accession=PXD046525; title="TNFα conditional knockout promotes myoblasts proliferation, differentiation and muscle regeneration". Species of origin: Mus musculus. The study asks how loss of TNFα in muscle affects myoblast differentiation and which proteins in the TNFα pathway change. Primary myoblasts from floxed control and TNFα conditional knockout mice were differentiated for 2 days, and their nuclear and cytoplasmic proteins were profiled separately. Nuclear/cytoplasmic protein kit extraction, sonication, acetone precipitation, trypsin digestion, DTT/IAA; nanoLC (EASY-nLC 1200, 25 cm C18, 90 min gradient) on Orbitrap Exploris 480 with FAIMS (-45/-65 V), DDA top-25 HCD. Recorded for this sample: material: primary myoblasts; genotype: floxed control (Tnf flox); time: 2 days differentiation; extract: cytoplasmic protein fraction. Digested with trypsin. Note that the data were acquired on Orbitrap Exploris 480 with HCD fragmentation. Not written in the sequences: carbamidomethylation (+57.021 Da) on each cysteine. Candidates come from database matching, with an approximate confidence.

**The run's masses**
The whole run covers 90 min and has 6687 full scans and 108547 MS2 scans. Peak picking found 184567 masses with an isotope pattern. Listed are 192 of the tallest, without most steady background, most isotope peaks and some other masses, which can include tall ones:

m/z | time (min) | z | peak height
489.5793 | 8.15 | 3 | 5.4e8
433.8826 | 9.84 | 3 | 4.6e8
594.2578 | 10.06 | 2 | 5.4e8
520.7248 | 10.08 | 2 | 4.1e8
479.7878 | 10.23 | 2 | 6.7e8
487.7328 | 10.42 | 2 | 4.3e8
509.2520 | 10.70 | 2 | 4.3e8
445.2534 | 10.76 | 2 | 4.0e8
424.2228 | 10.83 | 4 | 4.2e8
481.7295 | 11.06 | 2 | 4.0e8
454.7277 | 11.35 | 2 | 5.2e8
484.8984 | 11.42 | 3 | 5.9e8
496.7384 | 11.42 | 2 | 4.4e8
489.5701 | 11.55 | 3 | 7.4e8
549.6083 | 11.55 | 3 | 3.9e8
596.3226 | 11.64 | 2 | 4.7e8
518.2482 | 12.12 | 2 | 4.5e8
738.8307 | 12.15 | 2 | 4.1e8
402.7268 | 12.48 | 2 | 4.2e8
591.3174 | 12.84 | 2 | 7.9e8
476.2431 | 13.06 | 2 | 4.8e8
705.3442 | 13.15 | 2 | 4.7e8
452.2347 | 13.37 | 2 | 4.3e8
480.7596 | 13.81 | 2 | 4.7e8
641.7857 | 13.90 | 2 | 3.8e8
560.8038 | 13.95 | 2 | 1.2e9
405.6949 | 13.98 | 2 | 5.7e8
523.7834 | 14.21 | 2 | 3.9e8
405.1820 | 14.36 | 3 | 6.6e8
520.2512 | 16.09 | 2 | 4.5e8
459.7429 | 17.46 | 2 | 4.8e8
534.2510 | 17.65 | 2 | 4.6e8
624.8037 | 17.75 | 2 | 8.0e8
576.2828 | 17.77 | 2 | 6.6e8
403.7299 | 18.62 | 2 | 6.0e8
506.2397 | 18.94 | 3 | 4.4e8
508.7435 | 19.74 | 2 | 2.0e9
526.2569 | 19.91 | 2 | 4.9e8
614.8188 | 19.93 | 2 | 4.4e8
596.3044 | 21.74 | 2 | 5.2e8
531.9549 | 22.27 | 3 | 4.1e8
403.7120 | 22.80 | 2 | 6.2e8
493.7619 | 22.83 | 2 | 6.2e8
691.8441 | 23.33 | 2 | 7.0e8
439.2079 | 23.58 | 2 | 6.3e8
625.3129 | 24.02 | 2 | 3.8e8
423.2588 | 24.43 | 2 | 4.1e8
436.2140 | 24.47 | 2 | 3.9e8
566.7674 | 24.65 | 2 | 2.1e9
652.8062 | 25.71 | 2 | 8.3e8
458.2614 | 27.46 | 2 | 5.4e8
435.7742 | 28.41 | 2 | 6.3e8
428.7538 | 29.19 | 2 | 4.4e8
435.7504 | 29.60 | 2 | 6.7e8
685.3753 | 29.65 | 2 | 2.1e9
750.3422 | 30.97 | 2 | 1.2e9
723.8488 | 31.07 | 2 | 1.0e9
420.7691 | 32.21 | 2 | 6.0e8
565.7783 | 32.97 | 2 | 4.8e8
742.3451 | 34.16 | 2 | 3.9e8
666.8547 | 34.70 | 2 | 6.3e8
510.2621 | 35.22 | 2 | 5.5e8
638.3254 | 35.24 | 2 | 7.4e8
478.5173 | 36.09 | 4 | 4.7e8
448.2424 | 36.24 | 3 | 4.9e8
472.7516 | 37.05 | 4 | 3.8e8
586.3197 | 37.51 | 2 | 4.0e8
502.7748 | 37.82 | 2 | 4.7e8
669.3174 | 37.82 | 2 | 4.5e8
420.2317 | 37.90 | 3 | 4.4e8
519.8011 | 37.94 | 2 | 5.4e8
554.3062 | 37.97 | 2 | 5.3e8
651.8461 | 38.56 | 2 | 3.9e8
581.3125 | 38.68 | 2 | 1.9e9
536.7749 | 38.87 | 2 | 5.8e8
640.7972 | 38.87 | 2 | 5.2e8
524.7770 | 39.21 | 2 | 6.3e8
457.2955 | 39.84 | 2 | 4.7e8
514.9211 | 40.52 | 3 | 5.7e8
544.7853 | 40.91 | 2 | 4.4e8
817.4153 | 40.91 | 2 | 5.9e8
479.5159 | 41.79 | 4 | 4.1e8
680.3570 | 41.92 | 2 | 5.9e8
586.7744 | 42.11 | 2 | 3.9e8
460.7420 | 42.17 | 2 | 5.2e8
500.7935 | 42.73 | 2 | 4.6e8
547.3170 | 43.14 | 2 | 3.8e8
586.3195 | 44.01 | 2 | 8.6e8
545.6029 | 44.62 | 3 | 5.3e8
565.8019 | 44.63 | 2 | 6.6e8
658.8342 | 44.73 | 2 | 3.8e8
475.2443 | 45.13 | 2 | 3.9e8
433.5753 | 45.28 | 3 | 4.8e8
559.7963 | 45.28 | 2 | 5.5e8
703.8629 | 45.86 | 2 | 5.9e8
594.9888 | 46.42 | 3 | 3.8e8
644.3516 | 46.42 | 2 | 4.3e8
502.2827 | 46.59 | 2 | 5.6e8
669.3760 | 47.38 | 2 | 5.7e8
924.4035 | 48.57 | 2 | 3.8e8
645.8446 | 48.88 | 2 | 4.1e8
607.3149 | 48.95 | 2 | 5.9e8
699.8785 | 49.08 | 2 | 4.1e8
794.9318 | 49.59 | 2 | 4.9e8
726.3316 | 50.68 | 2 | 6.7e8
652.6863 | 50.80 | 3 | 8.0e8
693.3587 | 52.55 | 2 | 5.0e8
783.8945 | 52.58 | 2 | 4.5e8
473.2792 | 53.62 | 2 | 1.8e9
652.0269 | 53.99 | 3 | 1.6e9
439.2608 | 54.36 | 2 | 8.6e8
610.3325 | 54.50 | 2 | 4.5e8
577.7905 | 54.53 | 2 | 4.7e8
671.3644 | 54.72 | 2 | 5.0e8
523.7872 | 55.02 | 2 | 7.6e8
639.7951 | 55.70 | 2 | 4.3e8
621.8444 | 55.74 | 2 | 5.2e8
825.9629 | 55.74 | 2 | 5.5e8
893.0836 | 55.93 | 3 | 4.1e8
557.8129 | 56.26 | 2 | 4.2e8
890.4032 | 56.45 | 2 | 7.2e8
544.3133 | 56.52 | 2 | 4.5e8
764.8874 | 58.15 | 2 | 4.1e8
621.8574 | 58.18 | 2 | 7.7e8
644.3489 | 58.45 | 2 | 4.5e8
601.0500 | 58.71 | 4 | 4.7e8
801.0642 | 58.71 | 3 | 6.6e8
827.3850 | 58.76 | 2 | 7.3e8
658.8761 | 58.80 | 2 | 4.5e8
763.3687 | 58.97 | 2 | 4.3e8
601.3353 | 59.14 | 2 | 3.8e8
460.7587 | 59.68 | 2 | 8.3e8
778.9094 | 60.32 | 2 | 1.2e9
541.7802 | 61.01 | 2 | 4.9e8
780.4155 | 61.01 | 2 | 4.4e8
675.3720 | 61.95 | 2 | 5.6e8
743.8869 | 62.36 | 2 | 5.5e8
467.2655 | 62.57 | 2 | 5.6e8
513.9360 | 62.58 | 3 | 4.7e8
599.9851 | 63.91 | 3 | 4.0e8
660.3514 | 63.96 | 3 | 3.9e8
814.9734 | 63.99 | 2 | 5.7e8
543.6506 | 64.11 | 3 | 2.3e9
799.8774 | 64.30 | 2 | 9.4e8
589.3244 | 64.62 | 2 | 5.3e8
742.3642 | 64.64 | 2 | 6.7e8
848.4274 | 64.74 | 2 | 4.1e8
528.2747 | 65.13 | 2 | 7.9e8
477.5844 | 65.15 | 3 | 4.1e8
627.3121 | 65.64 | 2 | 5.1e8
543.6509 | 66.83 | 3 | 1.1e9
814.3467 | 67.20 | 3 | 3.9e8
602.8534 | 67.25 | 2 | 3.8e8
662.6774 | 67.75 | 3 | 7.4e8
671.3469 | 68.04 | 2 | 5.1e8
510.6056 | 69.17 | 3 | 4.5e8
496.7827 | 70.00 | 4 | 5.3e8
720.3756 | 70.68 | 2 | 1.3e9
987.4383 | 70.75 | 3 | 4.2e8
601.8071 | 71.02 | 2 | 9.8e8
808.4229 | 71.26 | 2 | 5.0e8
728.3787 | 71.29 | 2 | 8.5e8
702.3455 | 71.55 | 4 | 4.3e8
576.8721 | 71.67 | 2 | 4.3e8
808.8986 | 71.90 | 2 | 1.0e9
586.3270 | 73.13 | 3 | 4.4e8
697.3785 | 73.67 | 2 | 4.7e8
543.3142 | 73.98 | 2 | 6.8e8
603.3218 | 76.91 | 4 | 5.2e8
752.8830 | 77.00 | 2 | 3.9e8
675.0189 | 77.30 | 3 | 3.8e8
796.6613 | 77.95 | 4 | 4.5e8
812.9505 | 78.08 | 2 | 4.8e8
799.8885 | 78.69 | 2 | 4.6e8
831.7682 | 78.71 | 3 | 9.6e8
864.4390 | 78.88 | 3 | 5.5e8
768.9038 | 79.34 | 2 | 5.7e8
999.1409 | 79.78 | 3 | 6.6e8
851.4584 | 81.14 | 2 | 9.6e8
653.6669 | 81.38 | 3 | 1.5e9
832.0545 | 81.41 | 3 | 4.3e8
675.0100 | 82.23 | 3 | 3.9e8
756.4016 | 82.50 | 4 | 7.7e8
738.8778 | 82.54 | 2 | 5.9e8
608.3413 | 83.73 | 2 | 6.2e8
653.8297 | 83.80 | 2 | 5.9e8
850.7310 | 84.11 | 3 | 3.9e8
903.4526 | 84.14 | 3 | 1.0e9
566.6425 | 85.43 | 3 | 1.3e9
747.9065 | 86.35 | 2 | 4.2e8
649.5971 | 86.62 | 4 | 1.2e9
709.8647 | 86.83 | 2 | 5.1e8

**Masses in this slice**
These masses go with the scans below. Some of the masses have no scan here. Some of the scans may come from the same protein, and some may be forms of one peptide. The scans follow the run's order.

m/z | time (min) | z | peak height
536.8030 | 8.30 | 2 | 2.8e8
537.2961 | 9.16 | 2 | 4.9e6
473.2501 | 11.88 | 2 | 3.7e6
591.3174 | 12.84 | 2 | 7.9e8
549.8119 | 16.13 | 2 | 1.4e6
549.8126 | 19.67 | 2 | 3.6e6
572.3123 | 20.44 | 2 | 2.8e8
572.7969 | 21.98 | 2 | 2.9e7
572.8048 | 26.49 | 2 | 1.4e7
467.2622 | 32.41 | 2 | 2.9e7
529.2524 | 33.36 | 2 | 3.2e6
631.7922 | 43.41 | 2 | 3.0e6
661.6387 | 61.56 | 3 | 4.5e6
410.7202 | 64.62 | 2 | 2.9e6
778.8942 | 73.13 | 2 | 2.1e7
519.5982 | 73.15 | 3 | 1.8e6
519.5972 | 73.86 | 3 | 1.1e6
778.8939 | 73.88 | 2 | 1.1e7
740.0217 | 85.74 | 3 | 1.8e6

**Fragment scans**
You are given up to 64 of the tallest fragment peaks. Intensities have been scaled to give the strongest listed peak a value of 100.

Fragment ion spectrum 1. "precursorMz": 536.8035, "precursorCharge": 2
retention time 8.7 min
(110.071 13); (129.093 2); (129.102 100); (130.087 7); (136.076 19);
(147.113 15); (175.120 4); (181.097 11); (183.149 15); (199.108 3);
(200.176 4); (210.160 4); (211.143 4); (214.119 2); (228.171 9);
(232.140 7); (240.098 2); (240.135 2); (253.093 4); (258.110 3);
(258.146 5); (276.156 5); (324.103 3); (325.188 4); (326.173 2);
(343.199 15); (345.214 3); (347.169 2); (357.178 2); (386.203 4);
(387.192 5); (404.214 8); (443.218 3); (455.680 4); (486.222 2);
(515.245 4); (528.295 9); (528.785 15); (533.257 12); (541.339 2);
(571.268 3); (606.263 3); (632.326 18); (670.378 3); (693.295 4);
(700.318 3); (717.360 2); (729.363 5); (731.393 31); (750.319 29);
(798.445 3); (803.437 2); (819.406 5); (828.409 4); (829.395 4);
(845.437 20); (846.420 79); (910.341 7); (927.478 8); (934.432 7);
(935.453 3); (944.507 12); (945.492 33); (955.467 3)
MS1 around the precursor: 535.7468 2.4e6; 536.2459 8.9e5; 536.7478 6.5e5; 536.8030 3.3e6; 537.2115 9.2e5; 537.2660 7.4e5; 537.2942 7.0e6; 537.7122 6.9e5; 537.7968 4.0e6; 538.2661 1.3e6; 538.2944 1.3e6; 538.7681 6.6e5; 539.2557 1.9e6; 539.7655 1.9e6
Best hit: KVNVVEQEK, probability 0.99
Protein: Alpha-enolase (Eno1, P17182)
Matched peaks:
129.102 → y1-H2O
731.393 → y6
845.437 → y7
632.326 → y5
147.113 → y1
944.507 → y8
533.257 → y4
228.171 → b2
528.295 → parent-NH3^2+
404.214 → y3
927.478 → y8-NH3
130.087 → y1-NH3
276.156 → y2
258.146 → y2-H2O
387.192 → y3-NH3
325.188 → b3-NH3
386.203 → y3-H2O
200.176 → a2
210.160 → b2-H2O
211.143 → b2-NH3
828.409 → y7-NH3
515.245 → y4-H2O
357.178 → int VEQ
486.222 → int VEQE
Probable co-eluting peptide: YCGSCVDGR, 2+, precursor 537.21. Ions: y1 175.120, y2 232.140, b2 324.103, y3 347.169, y5 606.263, y6 693.295, y7 750.319

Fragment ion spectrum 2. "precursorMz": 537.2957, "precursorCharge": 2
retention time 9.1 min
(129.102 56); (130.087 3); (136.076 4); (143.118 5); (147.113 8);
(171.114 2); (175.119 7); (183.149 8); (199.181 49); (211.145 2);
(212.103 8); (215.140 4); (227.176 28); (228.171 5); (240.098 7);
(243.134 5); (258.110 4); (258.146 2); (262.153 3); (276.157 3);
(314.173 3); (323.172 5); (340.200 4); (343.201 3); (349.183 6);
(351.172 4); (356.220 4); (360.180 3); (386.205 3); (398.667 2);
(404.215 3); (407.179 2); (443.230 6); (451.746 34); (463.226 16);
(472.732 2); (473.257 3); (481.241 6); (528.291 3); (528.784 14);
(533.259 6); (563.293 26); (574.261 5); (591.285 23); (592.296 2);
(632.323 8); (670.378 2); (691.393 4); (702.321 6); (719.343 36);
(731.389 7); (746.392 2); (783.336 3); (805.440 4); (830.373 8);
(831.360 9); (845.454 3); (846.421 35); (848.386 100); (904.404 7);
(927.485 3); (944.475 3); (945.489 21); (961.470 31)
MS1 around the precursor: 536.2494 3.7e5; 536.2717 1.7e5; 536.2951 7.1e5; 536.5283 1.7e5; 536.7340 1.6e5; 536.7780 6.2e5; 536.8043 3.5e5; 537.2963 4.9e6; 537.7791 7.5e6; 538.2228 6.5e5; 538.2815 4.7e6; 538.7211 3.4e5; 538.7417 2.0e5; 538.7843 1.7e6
Relative to scan 1, this peptide measures about 0.98 Da heavier. Recurring here: scan 1's b2, y1, y2, y3, y4, y5 and y6. Shifted by that mass: that scan's y7 to 846.421, y8 to 945.489.
Best hit: KVN[Deamidated]VVEQEK, probability 0.99
Protein: Alpha-enolase (Eno1, P17182)
Matched peaks:
129.102 → y1-H2O
846.421 → y7
945.489 → y8
528.784 → parent-NH3^2+
632.323 → y5
147.113 → y1
731.389 → y6
533.259 → y4
228.171 → b2
343.201 → b3
130.087 → y1-NH3
404.215 → y3
927.485 → b8
528.291 → parent-H2O^2+
276.157 → y2
386.205 → y3-H2O
211.145 → b2-NH3
258.146 → y2-H2O
670.378 → b6

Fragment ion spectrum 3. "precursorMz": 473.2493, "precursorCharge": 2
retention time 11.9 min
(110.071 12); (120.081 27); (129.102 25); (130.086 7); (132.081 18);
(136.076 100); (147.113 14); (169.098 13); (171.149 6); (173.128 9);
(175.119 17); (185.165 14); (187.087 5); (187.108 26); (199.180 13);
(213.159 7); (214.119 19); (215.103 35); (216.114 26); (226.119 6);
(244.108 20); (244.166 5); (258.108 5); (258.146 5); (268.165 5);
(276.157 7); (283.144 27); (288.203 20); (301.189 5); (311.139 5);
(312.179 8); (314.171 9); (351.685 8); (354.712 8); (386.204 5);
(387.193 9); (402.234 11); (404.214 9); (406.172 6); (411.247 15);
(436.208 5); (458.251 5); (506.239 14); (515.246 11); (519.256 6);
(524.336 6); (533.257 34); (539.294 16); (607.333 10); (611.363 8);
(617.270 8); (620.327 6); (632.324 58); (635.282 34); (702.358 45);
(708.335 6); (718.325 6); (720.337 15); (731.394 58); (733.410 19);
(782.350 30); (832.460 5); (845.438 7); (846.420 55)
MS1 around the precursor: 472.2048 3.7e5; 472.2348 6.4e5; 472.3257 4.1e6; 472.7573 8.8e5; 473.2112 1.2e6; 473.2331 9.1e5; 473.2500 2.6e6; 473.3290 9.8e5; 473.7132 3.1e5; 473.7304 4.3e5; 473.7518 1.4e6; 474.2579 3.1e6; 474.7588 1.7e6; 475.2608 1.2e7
Against scan 2, the neutral mass is about 128.09 Da lighter. Recurring here: scan 2's y1, y2, y3, y4, y5, y6 and y7. Shifted by that mass: that scan's b3 to 215.103 (b2 here).
Best hit: VN[Deamidated]VVEQEK, probability 0.98
Protein: Alpha-enolase (Eno1, P17182)
Matched peaks:
632.324 → y5
731.394 → y6
846.420 → y7
215.103 → b2
533.257 → y4
782.350 → b7-NH3
187.108 → a2
129.102 → y1-H2O
147.113 → y1
515.246 → y4-H2O
314.171 → b3
404.214 → y3
276.157 → y2
130.086 → y1-NH3
386.204 → y3-H2O
258.146 → y2-H2O

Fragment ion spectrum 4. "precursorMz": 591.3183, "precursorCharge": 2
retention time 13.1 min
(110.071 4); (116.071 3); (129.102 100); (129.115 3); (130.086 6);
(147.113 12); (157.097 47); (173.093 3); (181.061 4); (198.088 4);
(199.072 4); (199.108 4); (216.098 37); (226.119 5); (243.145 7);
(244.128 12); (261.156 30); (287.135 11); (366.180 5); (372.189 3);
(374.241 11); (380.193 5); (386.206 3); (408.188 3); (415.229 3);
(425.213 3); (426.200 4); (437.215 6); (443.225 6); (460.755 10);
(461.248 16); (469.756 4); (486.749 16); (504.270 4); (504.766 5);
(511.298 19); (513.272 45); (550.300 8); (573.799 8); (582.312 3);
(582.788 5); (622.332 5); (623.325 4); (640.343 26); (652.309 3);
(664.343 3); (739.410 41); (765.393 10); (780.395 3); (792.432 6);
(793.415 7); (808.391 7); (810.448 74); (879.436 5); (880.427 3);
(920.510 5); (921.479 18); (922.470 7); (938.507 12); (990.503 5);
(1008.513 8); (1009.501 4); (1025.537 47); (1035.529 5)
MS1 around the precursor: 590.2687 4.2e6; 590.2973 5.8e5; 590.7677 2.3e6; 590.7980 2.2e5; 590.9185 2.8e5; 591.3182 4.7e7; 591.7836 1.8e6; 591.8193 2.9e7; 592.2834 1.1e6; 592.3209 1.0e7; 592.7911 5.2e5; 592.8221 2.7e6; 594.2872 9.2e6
Best hit: GVSQAVEHINK, probability 0.99
Protein: Alpha-enolase (Eno1, P17182)
Matched peaks:
129.102 → a2
810.448 → y7
1025.537 → y9
157.097 → b2
513.272 → y9^2+
739.410 → y6
216.098 → int SQ
261.156 → y2
640.343 → y5
511.298 → y4
921.479 → b9
461.248 → b9^2+
147.113 → y1
244.128 → b3
938.507 → y8
374.241 → y3
287.135 → int SQA
460.755 → y8-H2O^2+
1008.513 → y9-NH3
793.415 → y7-NH3
808.391 → b8
243.145 → y2-H2O
437.215 → int AVEH
443.225 → b5
130.086 → y1-NH3
792.432 → y7-H2O
622.332 → y5-H2O
366.180 → int VEH
1035.529 → b10
226.119 → b3-H2O
380.193 → int EHI
504.270 → y9-H2O^2+
426.200 → b5-NH3
198.088 → int SQ-H2O
469.756 → y8^2+
110.071 → imm. H
582.312 → parent-H2O^2+
425.213 → b5-H2O
372.189 → b4
386.206 → int VSQA
415.229 → a5
780.395 → a8

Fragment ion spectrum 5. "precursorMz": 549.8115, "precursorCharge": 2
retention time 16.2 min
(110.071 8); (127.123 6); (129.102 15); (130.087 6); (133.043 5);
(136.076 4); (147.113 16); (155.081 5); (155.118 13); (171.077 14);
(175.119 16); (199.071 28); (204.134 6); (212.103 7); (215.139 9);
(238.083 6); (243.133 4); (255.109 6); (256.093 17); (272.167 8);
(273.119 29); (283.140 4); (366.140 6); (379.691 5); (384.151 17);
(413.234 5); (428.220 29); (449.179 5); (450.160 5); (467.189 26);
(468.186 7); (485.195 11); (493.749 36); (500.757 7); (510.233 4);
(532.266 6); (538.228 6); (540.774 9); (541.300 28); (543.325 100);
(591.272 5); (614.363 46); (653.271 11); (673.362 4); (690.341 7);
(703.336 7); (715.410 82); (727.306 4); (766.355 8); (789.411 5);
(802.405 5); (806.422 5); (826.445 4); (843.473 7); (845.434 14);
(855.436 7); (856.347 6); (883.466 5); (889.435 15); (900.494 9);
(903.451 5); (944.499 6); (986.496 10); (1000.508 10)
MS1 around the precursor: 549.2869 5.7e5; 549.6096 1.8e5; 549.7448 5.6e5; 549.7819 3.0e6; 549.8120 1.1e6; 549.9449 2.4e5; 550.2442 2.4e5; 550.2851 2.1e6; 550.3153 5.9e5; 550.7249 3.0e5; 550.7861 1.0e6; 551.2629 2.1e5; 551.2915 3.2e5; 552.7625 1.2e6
Best hit: unknown

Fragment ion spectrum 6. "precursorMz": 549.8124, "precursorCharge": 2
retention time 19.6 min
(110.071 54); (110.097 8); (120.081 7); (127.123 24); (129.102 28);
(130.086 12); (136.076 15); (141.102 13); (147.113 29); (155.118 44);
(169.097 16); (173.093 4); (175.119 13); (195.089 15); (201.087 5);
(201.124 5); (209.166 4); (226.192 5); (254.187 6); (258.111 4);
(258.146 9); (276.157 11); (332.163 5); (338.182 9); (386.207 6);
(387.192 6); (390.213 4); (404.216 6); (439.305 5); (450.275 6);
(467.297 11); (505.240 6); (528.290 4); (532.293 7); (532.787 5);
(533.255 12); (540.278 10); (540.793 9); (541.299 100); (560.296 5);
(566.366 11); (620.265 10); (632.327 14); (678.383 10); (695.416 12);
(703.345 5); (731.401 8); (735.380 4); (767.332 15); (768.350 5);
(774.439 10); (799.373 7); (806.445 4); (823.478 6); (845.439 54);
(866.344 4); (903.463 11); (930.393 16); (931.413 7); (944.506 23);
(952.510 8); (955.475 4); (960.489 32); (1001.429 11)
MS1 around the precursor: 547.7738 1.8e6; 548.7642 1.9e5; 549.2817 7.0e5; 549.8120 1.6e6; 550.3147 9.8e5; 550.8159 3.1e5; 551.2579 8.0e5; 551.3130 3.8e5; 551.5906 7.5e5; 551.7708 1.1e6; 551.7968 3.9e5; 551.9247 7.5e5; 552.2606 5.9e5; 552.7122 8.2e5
Compared with scan 1, the neutral mass is about 26.02 Da heavier. Recurring here: scan 1's y1, y2, y3, y4, y5, y6, y7 and y8. Moved by the same mass: that scan's b2 to 254.187.
Best hit: [Delta:H(2)C(2)]-KVNVVEQEK, probability 0.90
Protein: Alpha-enolase (Eno1, P17182)
Matched peaks:
541.299 → parent-NH3^2+
845.439 → y7
155.118 → b1
147.113 → y1
129.102 → y1-H2O
127.123 → a1
944.506 → y8
632.327 → y5
695.416 → b6
130.086 → y1-NH3
533.255 → y4
276.157 → y2
467.297 → b4
566.366 → b5
678.383 → b6-NH3
258.146 → y2-H2O
952.510 → b8
731.401 → y6
823.478 → b7
450.275 → b4-NH3
404.216 → y3
387.192 → y3-NH3
386.207 → y3-H2O
254.187 → b2
439.305 → a4
226.192 → a2
258.111 → int EQ
806.445 → b7-NH3

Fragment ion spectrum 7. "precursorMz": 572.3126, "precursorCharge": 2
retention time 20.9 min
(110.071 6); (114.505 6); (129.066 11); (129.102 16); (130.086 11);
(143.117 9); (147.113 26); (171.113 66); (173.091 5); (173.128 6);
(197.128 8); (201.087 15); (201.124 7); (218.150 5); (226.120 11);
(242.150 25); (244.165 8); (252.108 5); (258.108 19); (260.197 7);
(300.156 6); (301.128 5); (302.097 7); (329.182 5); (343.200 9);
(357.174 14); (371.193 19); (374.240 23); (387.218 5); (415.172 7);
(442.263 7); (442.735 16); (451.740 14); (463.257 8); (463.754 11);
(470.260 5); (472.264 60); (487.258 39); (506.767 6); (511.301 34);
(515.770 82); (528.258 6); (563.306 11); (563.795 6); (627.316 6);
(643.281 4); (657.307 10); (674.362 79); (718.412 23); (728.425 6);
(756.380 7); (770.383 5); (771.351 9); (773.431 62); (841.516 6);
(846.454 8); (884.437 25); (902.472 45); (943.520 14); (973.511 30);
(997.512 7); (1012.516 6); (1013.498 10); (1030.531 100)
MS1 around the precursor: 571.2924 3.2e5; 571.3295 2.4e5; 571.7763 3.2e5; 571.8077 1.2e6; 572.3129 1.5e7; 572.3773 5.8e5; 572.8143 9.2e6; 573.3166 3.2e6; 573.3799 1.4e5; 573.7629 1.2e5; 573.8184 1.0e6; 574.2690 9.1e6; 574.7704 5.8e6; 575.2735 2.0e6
Best hit: IGAEVYHNLK, probability 0.99
Protein: Alpha-enolase (Eno1, P17182)
Matched peaks:
1030.531 → y9
515.770 → y9^2+
674.362 → y5
171.113 → b2
773.431 → y6
902.472 → y7
487.258 → y8^2+
511.301 → y4
973.511 → y8
147.113 → y1
242.150 → b3
374.240 → y3
371.193 → b4
258.108 → int GAE
442.735 → y7-H2O^2+
129.102 → y1-H2O
201.087 → int AE
357.174 → int GAEV
451.740 → y7^2+
563.306 → parent-H2O^2+
130.086 → y1-NH3
129.066 → int GA
1013.498 → y9-NH3
343.200 → a4
143.117 → a2
997.512 → b9
442.263 → a5
260.197 → y2
415.172 → int YHN
506.767 → y9-H2O^2+
1012.516 → y9-H2O
563.795 → parent-NH3^2+
300.156 → int AEV
528.258 → int YHNL
110.071 → imm. H
252.108 → int HN
301.128 → int YH
387.218 → y6^2+
470.260 → b5
770.383 → b7
173.091 → int AE-CO

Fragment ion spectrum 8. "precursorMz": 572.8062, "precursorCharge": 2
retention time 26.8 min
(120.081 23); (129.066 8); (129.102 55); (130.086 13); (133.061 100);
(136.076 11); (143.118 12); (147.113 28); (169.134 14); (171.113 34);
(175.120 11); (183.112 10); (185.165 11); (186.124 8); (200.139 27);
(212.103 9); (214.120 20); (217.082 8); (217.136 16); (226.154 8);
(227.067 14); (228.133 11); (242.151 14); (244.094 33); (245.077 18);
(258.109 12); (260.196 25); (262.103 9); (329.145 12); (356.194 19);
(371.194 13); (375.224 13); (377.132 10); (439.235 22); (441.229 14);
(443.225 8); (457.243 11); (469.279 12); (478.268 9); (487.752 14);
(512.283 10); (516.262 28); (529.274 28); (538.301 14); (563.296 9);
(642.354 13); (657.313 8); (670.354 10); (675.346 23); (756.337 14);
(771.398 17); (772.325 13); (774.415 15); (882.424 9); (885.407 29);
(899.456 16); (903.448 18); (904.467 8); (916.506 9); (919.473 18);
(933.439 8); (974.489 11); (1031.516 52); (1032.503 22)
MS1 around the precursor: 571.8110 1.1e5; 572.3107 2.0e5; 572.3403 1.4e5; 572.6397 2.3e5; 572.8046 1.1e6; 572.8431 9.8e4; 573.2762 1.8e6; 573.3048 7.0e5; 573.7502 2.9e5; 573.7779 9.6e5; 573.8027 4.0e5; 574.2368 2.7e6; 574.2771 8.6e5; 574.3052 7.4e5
Against scan 7, the neutral mass is about 0.99 Da heavier. The peaks in common include that scan's b2, b3, b4, y1 and y2. Shifted by that mass: that scan's y3 to 375.224, y4 to 512.283, y5 to 675.346, y6 to 774.415, y8 to 974.489.
Best hit: IGAEVYHN[Deamidated]LK, probability 0.99
Protein: Alpha-enolase (Eno1, P17182)
Matched peaks:
129.102 → y1-H2O
1031.516 → y9
171.113 → b2
885.407 → b8
516.262 → y9^2+
147.113 → y1
260.196 → y2
675.346 → y5
774.415 → y6
242.151 → b3
487.752 → y8^2+
371.194 → b4
130.086 → y1-NH3
375.224 → y3
258.109 → int GAE
143.118 → a2
136.076 → imm. Y
974.489 → y8
512.283 → y4
443.225 → y7-H2O^2+

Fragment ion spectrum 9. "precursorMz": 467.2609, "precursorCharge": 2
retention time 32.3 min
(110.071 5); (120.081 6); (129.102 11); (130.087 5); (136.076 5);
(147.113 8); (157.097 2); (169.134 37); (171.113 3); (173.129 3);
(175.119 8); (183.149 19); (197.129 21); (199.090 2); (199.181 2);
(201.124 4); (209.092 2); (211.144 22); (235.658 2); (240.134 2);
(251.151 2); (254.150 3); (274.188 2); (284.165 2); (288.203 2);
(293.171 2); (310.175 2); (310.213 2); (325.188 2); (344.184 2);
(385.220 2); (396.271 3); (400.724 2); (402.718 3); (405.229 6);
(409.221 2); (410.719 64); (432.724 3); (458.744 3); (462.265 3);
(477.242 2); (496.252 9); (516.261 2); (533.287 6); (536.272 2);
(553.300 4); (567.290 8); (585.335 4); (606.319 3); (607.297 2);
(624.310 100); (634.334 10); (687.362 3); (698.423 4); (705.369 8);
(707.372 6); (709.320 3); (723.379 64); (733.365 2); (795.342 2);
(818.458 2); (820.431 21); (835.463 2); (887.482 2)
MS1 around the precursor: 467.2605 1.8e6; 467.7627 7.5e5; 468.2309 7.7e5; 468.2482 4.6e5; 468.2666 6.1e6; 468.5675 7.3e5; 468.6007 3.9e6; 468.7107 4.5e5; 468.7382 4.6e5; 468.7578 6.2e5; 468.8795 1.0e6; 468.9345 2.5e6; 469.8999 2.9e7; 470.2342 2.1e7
Best hit: LPVGASSFR, probability 0.99
Protein: Alpha-enolase (Eno1, P17182)
Matched peaks:
624.310 → y6
410.719 → y8^2+
723.379 → y7
169.134 → int PV-CO
211.144 → b2
820.431 → y8
197.129 → int PV
183.149 → a2
129.102 → int VG-CO
496.252 → y4
567.290 → y5
175.119 → y1
705.369 → y7-H2O
120.081 → imm. F
458.744 → parent-NH3^2+
254.150 → int PVG
310.213 → b3
325.188 → int PVGA
409.221 → y3
157.097 → int VG

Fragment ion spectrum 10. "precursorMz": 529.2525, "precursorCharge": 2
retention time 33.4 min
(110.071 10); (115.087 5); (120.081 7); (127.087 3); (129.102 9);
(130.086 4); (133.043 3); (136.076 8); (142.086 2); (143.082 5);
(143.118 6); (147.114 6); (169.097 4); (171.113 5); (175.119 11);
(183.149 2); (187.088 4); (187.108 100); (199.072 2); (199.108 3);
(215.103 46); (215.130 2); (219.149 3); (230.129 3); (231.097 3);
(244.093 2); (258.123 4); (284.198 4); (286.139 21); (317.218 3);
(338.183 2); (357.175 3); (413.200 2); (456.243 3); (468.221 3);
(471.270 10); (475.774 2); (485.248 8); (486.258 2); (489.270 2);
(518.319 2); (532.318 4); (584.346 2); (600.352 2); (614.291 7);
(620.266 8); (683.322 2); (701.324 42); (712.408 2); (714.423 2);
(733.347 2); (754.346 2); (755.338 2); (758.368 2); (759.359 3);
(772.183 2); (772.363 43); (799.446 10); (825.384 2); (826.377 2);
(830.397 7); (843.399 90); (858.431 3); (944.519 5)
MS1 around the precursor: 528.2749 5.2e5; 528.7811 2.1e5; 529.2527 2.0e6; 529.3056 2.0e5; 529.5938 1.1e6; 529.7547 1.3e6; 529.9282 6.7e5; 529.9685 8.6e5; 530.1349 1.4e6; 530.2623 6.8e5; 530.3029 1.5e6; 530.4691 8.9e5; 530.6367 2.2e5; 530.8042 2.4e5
Best hit: DVAASEFYR, probability 0.99
Protein: Alpha-enolase (Eno1, P17182) (or a close relative)
Matched peaks:
187.108 → a2
843.399 → y7
215.103 → b2
772.363 → y6
701.324 → y5
286.139 → b3
175.119 → y1
485.248 → y3
136.076 → imm. Y
614.291 → y4
120.081 → imm. F
143.118 → int VA-CO
115.087 → int AA-CO
171.113 → int VA
143.082 → int AA
357.175 → b4
468.221 → y3-NH3
825.384 → y7-H2O
826.377 → y7-NH3
754.346 → y6-H2O
338.183 → y2
413.200 → y7-H2O^2+
683.322 → y5-H2O
755.338 → y6-NH3

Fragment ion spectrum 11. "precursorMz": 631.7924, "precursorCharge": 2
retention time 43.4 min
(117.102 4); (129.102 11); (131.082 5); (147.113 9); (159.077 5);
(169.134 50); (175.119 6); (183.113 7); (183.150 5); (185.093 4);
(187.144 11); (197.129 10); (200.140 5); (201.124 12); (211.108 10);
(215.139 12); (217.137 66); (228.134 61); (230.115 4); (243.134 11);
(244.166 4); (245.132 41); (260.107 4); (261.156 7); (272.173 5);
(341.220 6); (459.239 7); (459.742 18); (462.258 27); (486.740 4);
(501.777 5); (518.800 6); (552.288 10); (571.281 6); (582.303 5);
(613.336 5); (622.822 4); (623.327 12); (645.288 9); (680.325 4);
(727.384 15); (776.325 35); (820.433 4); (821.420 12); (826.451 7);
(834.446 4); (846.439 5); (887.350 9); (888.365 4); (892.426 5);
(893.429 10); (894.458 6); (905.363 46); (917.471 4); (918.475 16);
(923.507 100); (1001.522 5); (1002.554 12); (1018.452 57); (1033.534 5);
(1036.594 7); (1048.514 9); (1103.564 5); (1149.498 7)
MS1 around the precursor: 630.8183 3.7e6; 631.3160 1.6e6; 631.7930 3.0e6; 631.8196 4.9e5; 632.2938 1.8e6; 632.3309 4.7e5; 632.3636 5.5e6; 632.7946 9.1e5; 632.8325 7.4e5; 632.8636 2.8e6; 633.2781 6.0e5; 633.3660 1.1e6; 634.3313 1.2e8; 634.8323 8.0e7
Best hit: LMIEMDGT[Dehydrated]ENK, probability 0.50; LMIEMD[Dehydrated]GTENK, probability 0.25; LMIEMDGTE[Dehydrated]NK, probability 0.15
Protein: Alpha-enolase (Eno1, P17182)
Matched peaks, assuming the first:
217.137 → a2
1018.452 → y9
905.363 → y8
245.132 → b2
776.325 → y7
129.102 → y1-H2O
147.113 → y1
645.288 → y6
887.350 → y8-H2O
261.156 → y2
1149.498 → y10

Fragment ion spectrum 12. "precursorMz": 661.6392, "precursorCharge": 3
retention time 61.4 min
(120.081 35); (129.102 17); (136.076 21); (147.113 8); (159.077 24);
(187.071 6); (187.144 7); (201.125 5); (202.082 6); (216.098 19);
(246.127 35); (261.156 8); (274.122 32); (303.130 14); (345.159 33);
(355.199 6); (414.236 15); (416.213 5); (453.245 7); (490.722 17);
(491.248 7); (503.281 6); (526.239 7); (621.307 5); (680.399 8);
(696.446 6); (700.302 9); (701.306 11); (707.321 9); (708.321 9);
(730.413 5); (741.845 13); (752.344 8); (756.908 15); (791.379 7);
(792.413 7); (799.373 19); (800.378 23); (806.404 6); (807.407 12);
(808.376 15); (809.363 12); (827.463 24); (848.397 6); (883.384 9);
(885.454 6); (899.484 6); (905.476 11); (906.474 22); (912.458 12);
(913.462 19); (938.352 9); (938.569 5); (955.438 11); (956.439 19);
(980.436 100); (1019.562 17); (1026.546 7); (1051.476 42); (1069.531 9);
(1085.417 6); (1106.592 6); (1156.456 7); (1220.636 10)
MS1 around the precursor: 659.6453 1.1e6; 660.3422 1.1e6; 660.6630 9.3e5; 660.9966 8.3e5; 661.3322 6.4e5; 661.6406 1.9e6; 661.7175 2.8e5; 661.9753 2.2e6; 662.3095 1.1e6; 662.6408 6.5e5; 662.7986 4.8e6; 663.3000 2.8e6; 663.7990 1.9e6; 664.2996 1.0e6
Best hit: DATNVGDEGGFAPNILENK plus a sodium ion in place of a proton (+21.982 Da), site not determined, probability 0.90
Protein: Alpha-enolase (Eno1, P17182)
Matched peaks:
120.081 → imm. F
159.077 → a2
827.463 → y7
129.102 → y1-H2O
414.236 → y7^2+
741.845 → y14^2+
938.352 → b10
147.113 → y1
261.156 → y2
791.379 → y15^2+
1156.456 → b12
848.397 → y16^2+
187.071 → b2
1085.417 → b11
503.281 → y4
730.413 → y6

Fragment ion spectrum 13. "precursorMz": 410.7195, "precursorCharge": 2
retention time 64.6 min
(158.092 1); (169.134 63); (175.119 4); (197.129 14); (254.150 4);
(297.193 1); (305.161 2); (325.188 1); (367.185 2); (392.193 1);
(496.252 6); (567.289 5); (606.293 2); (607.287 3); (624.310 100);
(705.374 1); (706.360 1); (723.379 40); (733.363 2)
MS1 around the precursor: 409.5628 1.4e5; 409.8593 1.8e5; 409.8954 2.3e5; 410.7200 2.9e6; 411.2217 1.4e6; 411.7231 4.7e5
Compared with scan 9, the neutral mass is about 113.08 Da lighter. The peaks in common include that scan's y1, y4, y5, y6 and y7. Shifted by that mass: that scan's b3 to 197.129 (b2 here).
Best hit: PVGASSFR, probability 0.99
Protein: Alpha-enolase (Eno1, P17182)
Matched peaks:
624.310 → y6
169.134 → a2
723.379 → y7
197.129 → b2
496.252 → y4
567.289 → y5
175.119 → y1
254.150 → b3
607.287 → y6-NH3
305.161 → y2-NH3
297.193 → a4
325.188 → b4
392.193 → y3-NH3
705.374 → y7-H2O
158.092 → y1-NH3

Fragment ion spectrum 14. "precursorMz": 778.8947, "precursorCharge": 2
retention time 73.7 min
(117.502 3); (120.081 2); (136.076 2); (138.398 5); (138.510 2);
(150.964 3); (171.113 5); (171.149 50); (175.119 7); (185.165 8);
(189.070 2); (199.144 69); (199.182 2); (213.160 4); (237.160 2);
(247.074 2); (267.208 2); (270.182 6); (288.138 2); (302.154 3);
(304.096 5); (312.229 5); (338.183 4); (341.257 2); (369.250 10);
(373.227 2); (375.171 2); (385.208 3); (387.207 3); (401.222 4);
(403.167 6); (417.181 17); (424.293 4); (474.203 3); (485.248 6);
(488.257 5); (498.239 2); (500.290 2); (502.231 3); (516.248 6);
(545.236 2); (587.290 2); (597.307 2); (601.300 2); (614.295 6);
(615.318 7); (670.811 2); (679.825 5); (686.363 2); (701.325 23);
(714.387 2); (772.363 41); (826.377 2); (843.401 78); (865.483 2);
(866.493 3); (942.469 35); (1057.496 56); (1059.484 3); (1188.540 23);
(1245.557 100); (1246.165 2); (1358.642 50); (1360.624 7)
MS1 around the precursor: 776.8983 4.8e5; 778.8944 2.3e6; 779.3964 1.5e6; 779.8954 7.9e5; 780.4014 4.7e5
Compared with scan 10, this peptide measures about 499.28 Da heavier. Shared peaks include scan 10's y1, y2, y3, y4, y5, y6 and y7. Shifted by that mass: that scan's b2 to 714.387 (b7 here).
Best hit: VVIGMDVAASEFYR, probability 0.99
Protein: Alpha-enolase (Eno1, P17182) (or a close relative)
Matched peaks:
1245.557 → y11
843.401 → y7
199.144 → b2
1057.496 → y9
171.149 → a2
1358.642 → y12
772.363 → y6
942.469 → y8
1188.540 → y10
701.325 → y5
417.181 → int IGMD
369.250 → b4
185.165 → int VI-CO
175.119 → y1
615.318 → b6
403.167 → int GMDV
270.182 → int VIG
614.295 → y4
485.248 → y3
304.096 → int GMD
312.229 → b3
679.825 → y12^2+
171.113 → int IG
213.160 → int VI
401.222 → int VIGM
338.183 → y2
302.154 → int IGM
826.377 → y7-NH3
247.074 → int MD
136.076 → imm. Y
714.387 → b7
120.081 → imm. F
341.257 → a4
189.070 → int GM
500.290 → b5
597.307 → b6-H2O

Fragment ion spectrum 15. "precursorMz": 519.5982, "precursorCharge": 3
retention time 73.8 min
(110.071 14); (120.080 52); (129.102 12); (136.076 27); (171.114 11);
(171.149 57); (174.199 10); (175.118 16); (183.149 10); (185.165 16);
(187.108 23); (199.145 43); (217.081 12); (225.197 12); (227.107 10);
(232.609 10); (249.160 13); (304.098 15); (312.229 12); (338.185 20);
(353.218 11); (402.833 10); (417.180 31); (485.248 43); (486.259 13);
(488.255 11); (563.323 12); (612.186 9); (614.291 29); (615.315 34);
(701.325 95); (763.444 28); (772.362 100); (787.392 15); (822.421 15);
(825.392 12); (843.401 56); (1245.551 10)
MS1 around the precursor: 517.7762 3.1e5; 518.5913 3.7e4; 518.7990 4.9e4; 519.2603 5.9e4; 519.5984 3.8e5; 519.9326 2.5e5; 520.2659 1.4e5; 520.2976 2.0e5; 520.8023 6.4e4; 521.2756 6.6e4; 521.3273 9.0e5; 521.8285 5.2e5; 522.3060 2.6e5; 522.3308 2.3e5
Same neutral mass as scan 14, in a different charge state and at about the same time. The peaks in common include that scan's y1, y2, y3, y4, y5, y6, y7 and y11.
Best hit: VVIGMDVAASEFYR, probability 0.99
Protein: Alpha-enolase (Eno1, P17182) (or a close relative)
Matched peaks:
772.362 → y6
701.325 → y5
171.149 → a2
843.401 → y7
120.080 → imm. F
199.145 → b2
485.248 → y3
615.315 → b6
417.180 → int IGMD
614.291 → y4
136.076 → imm. Y
338.185 → y2
175.118 → y1
304.098 → int GMD
217.081 → int SE
825.392 → y7-H2O
312.229 → b3
171.114 → int IG
1245.551 → y11

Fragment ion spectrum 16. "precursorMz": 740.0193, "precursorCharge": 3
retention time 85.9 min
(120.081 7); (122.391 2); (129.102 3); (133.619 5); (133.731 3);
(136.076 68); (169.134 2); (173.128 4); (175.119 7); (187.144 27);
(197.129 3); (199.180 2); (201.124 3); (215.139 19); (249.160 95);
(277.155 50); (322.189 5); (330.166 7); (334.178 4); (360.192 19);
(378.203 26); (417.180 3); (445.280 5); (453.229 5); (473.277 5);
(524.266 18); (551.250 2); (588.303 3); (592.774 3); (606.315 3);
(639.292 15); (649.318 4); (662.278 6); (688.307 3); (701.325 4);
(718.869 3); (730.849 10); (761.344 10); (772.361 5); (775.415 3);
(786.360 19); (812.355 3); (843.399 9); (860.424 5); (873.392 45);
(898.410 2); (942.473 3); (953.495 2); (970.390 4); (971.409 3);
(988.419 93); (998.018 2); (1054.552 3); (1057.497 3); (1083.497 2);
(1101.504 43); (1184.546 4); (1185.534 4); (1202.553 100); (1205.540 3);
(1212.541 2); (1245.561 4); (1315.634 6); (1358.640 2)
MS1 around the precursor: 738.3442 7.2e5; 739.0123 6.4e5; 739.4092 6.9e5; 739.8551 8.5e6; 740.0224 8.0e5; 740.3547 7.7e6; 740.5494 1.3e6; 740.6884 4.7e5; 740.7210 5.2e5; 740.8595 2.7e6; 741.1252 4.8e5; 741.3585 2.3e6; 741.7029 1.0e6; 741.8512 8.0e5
Compared with scan 14, the neutral mass is about 661.26 Da heavier. The peaks in common include scan 14's y1, y5, y6, y7, y8, y9, y11 and y12.
Best hit: [Delta:H(2)C(2)]-AGYTDQVVIGMDVAASEFYR, probability 0.70; another sequence or form, probability 0.30
Protein: Alpha-enolase (Eno1, P17182), if the peptide is right
Matched peaks:
136.076 → imm. Y
761.344 → b7
843.399 → y7
120.081 → imm. F
175.119 → y1
662.278 → b6
772.361 → y6
701.325 → y5
1245.561 → y11
1057.497 → y9
942.473 → y8
1358.640 → y12

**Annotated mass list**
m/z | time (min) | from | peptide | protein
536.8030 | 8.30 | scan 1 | KVNVVEQEK | Eno1
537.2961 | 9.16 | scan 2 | KVN[Deamidated]VVEQEK | Eno1
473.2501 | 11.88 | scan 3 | VN[Deamidated]VVEQEK | Eno1
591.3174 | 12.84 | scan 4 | GVSQAVEHINK | Eno1
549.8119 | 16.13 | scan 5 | unassigned | -
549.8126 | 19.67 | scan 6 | [Delta:H(2)C(2)]-KVNVVEQEK | Eno1
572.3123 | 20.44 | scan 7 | IGAEVYHNLK | Eno1
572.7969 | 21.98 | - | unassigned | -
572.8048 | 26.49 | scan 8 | IGAEVYHN[Deamidated]LK | Eno1
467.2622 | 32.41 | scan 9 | LPVGASSFR | Eno1
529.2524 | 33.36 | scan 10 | DVAASEFYR | Eno1 (or a close relative)
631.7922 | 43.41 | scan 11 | LMIEMDGT[Dehydrated]ENK (site uncertain) | Eno1
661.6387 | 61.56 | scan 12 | DATNVGDEGGFAPNILENK + a sodium ion in place of a proton (+21.982 Da) (site open) | Eno1
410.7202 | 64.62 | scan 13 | PVGASSFR | Eno1
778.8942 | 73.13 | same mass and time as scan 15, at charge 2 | VVIGMDVAASEFYR | Eno1 (or a close relative)
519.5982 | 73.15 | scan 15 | VVIGMDVAASEFYR | Eno1 (or a close relative)
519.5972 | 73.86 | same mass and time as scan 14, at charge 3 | VVIGMDVAASEFYR | Eno1 (or a close relative)
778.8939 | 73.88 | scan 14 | VVIGMDVAASEFYR | Eno1 (or a close relative)
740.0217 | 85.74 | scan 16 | [Delta:H(2)C(2)]-AGYTDQVVIGMDVAASEFYR (uncertain) | Eno1, if the peptide is right

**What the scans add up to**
- Scans 1, 2, 3, 4, 6, 7, 8, 9, 10, 11, 12, 13, 14 and 15: 10 peptides of Alpha-enolase (Eno1, P17182). These scans cover residues 61-71, 81-89, 93-103, 171-179, 184-193, 203-221 and 240-253 of its 434 residues. 2 of the peptides could also come from a close relative. Scan 16 may belong here too.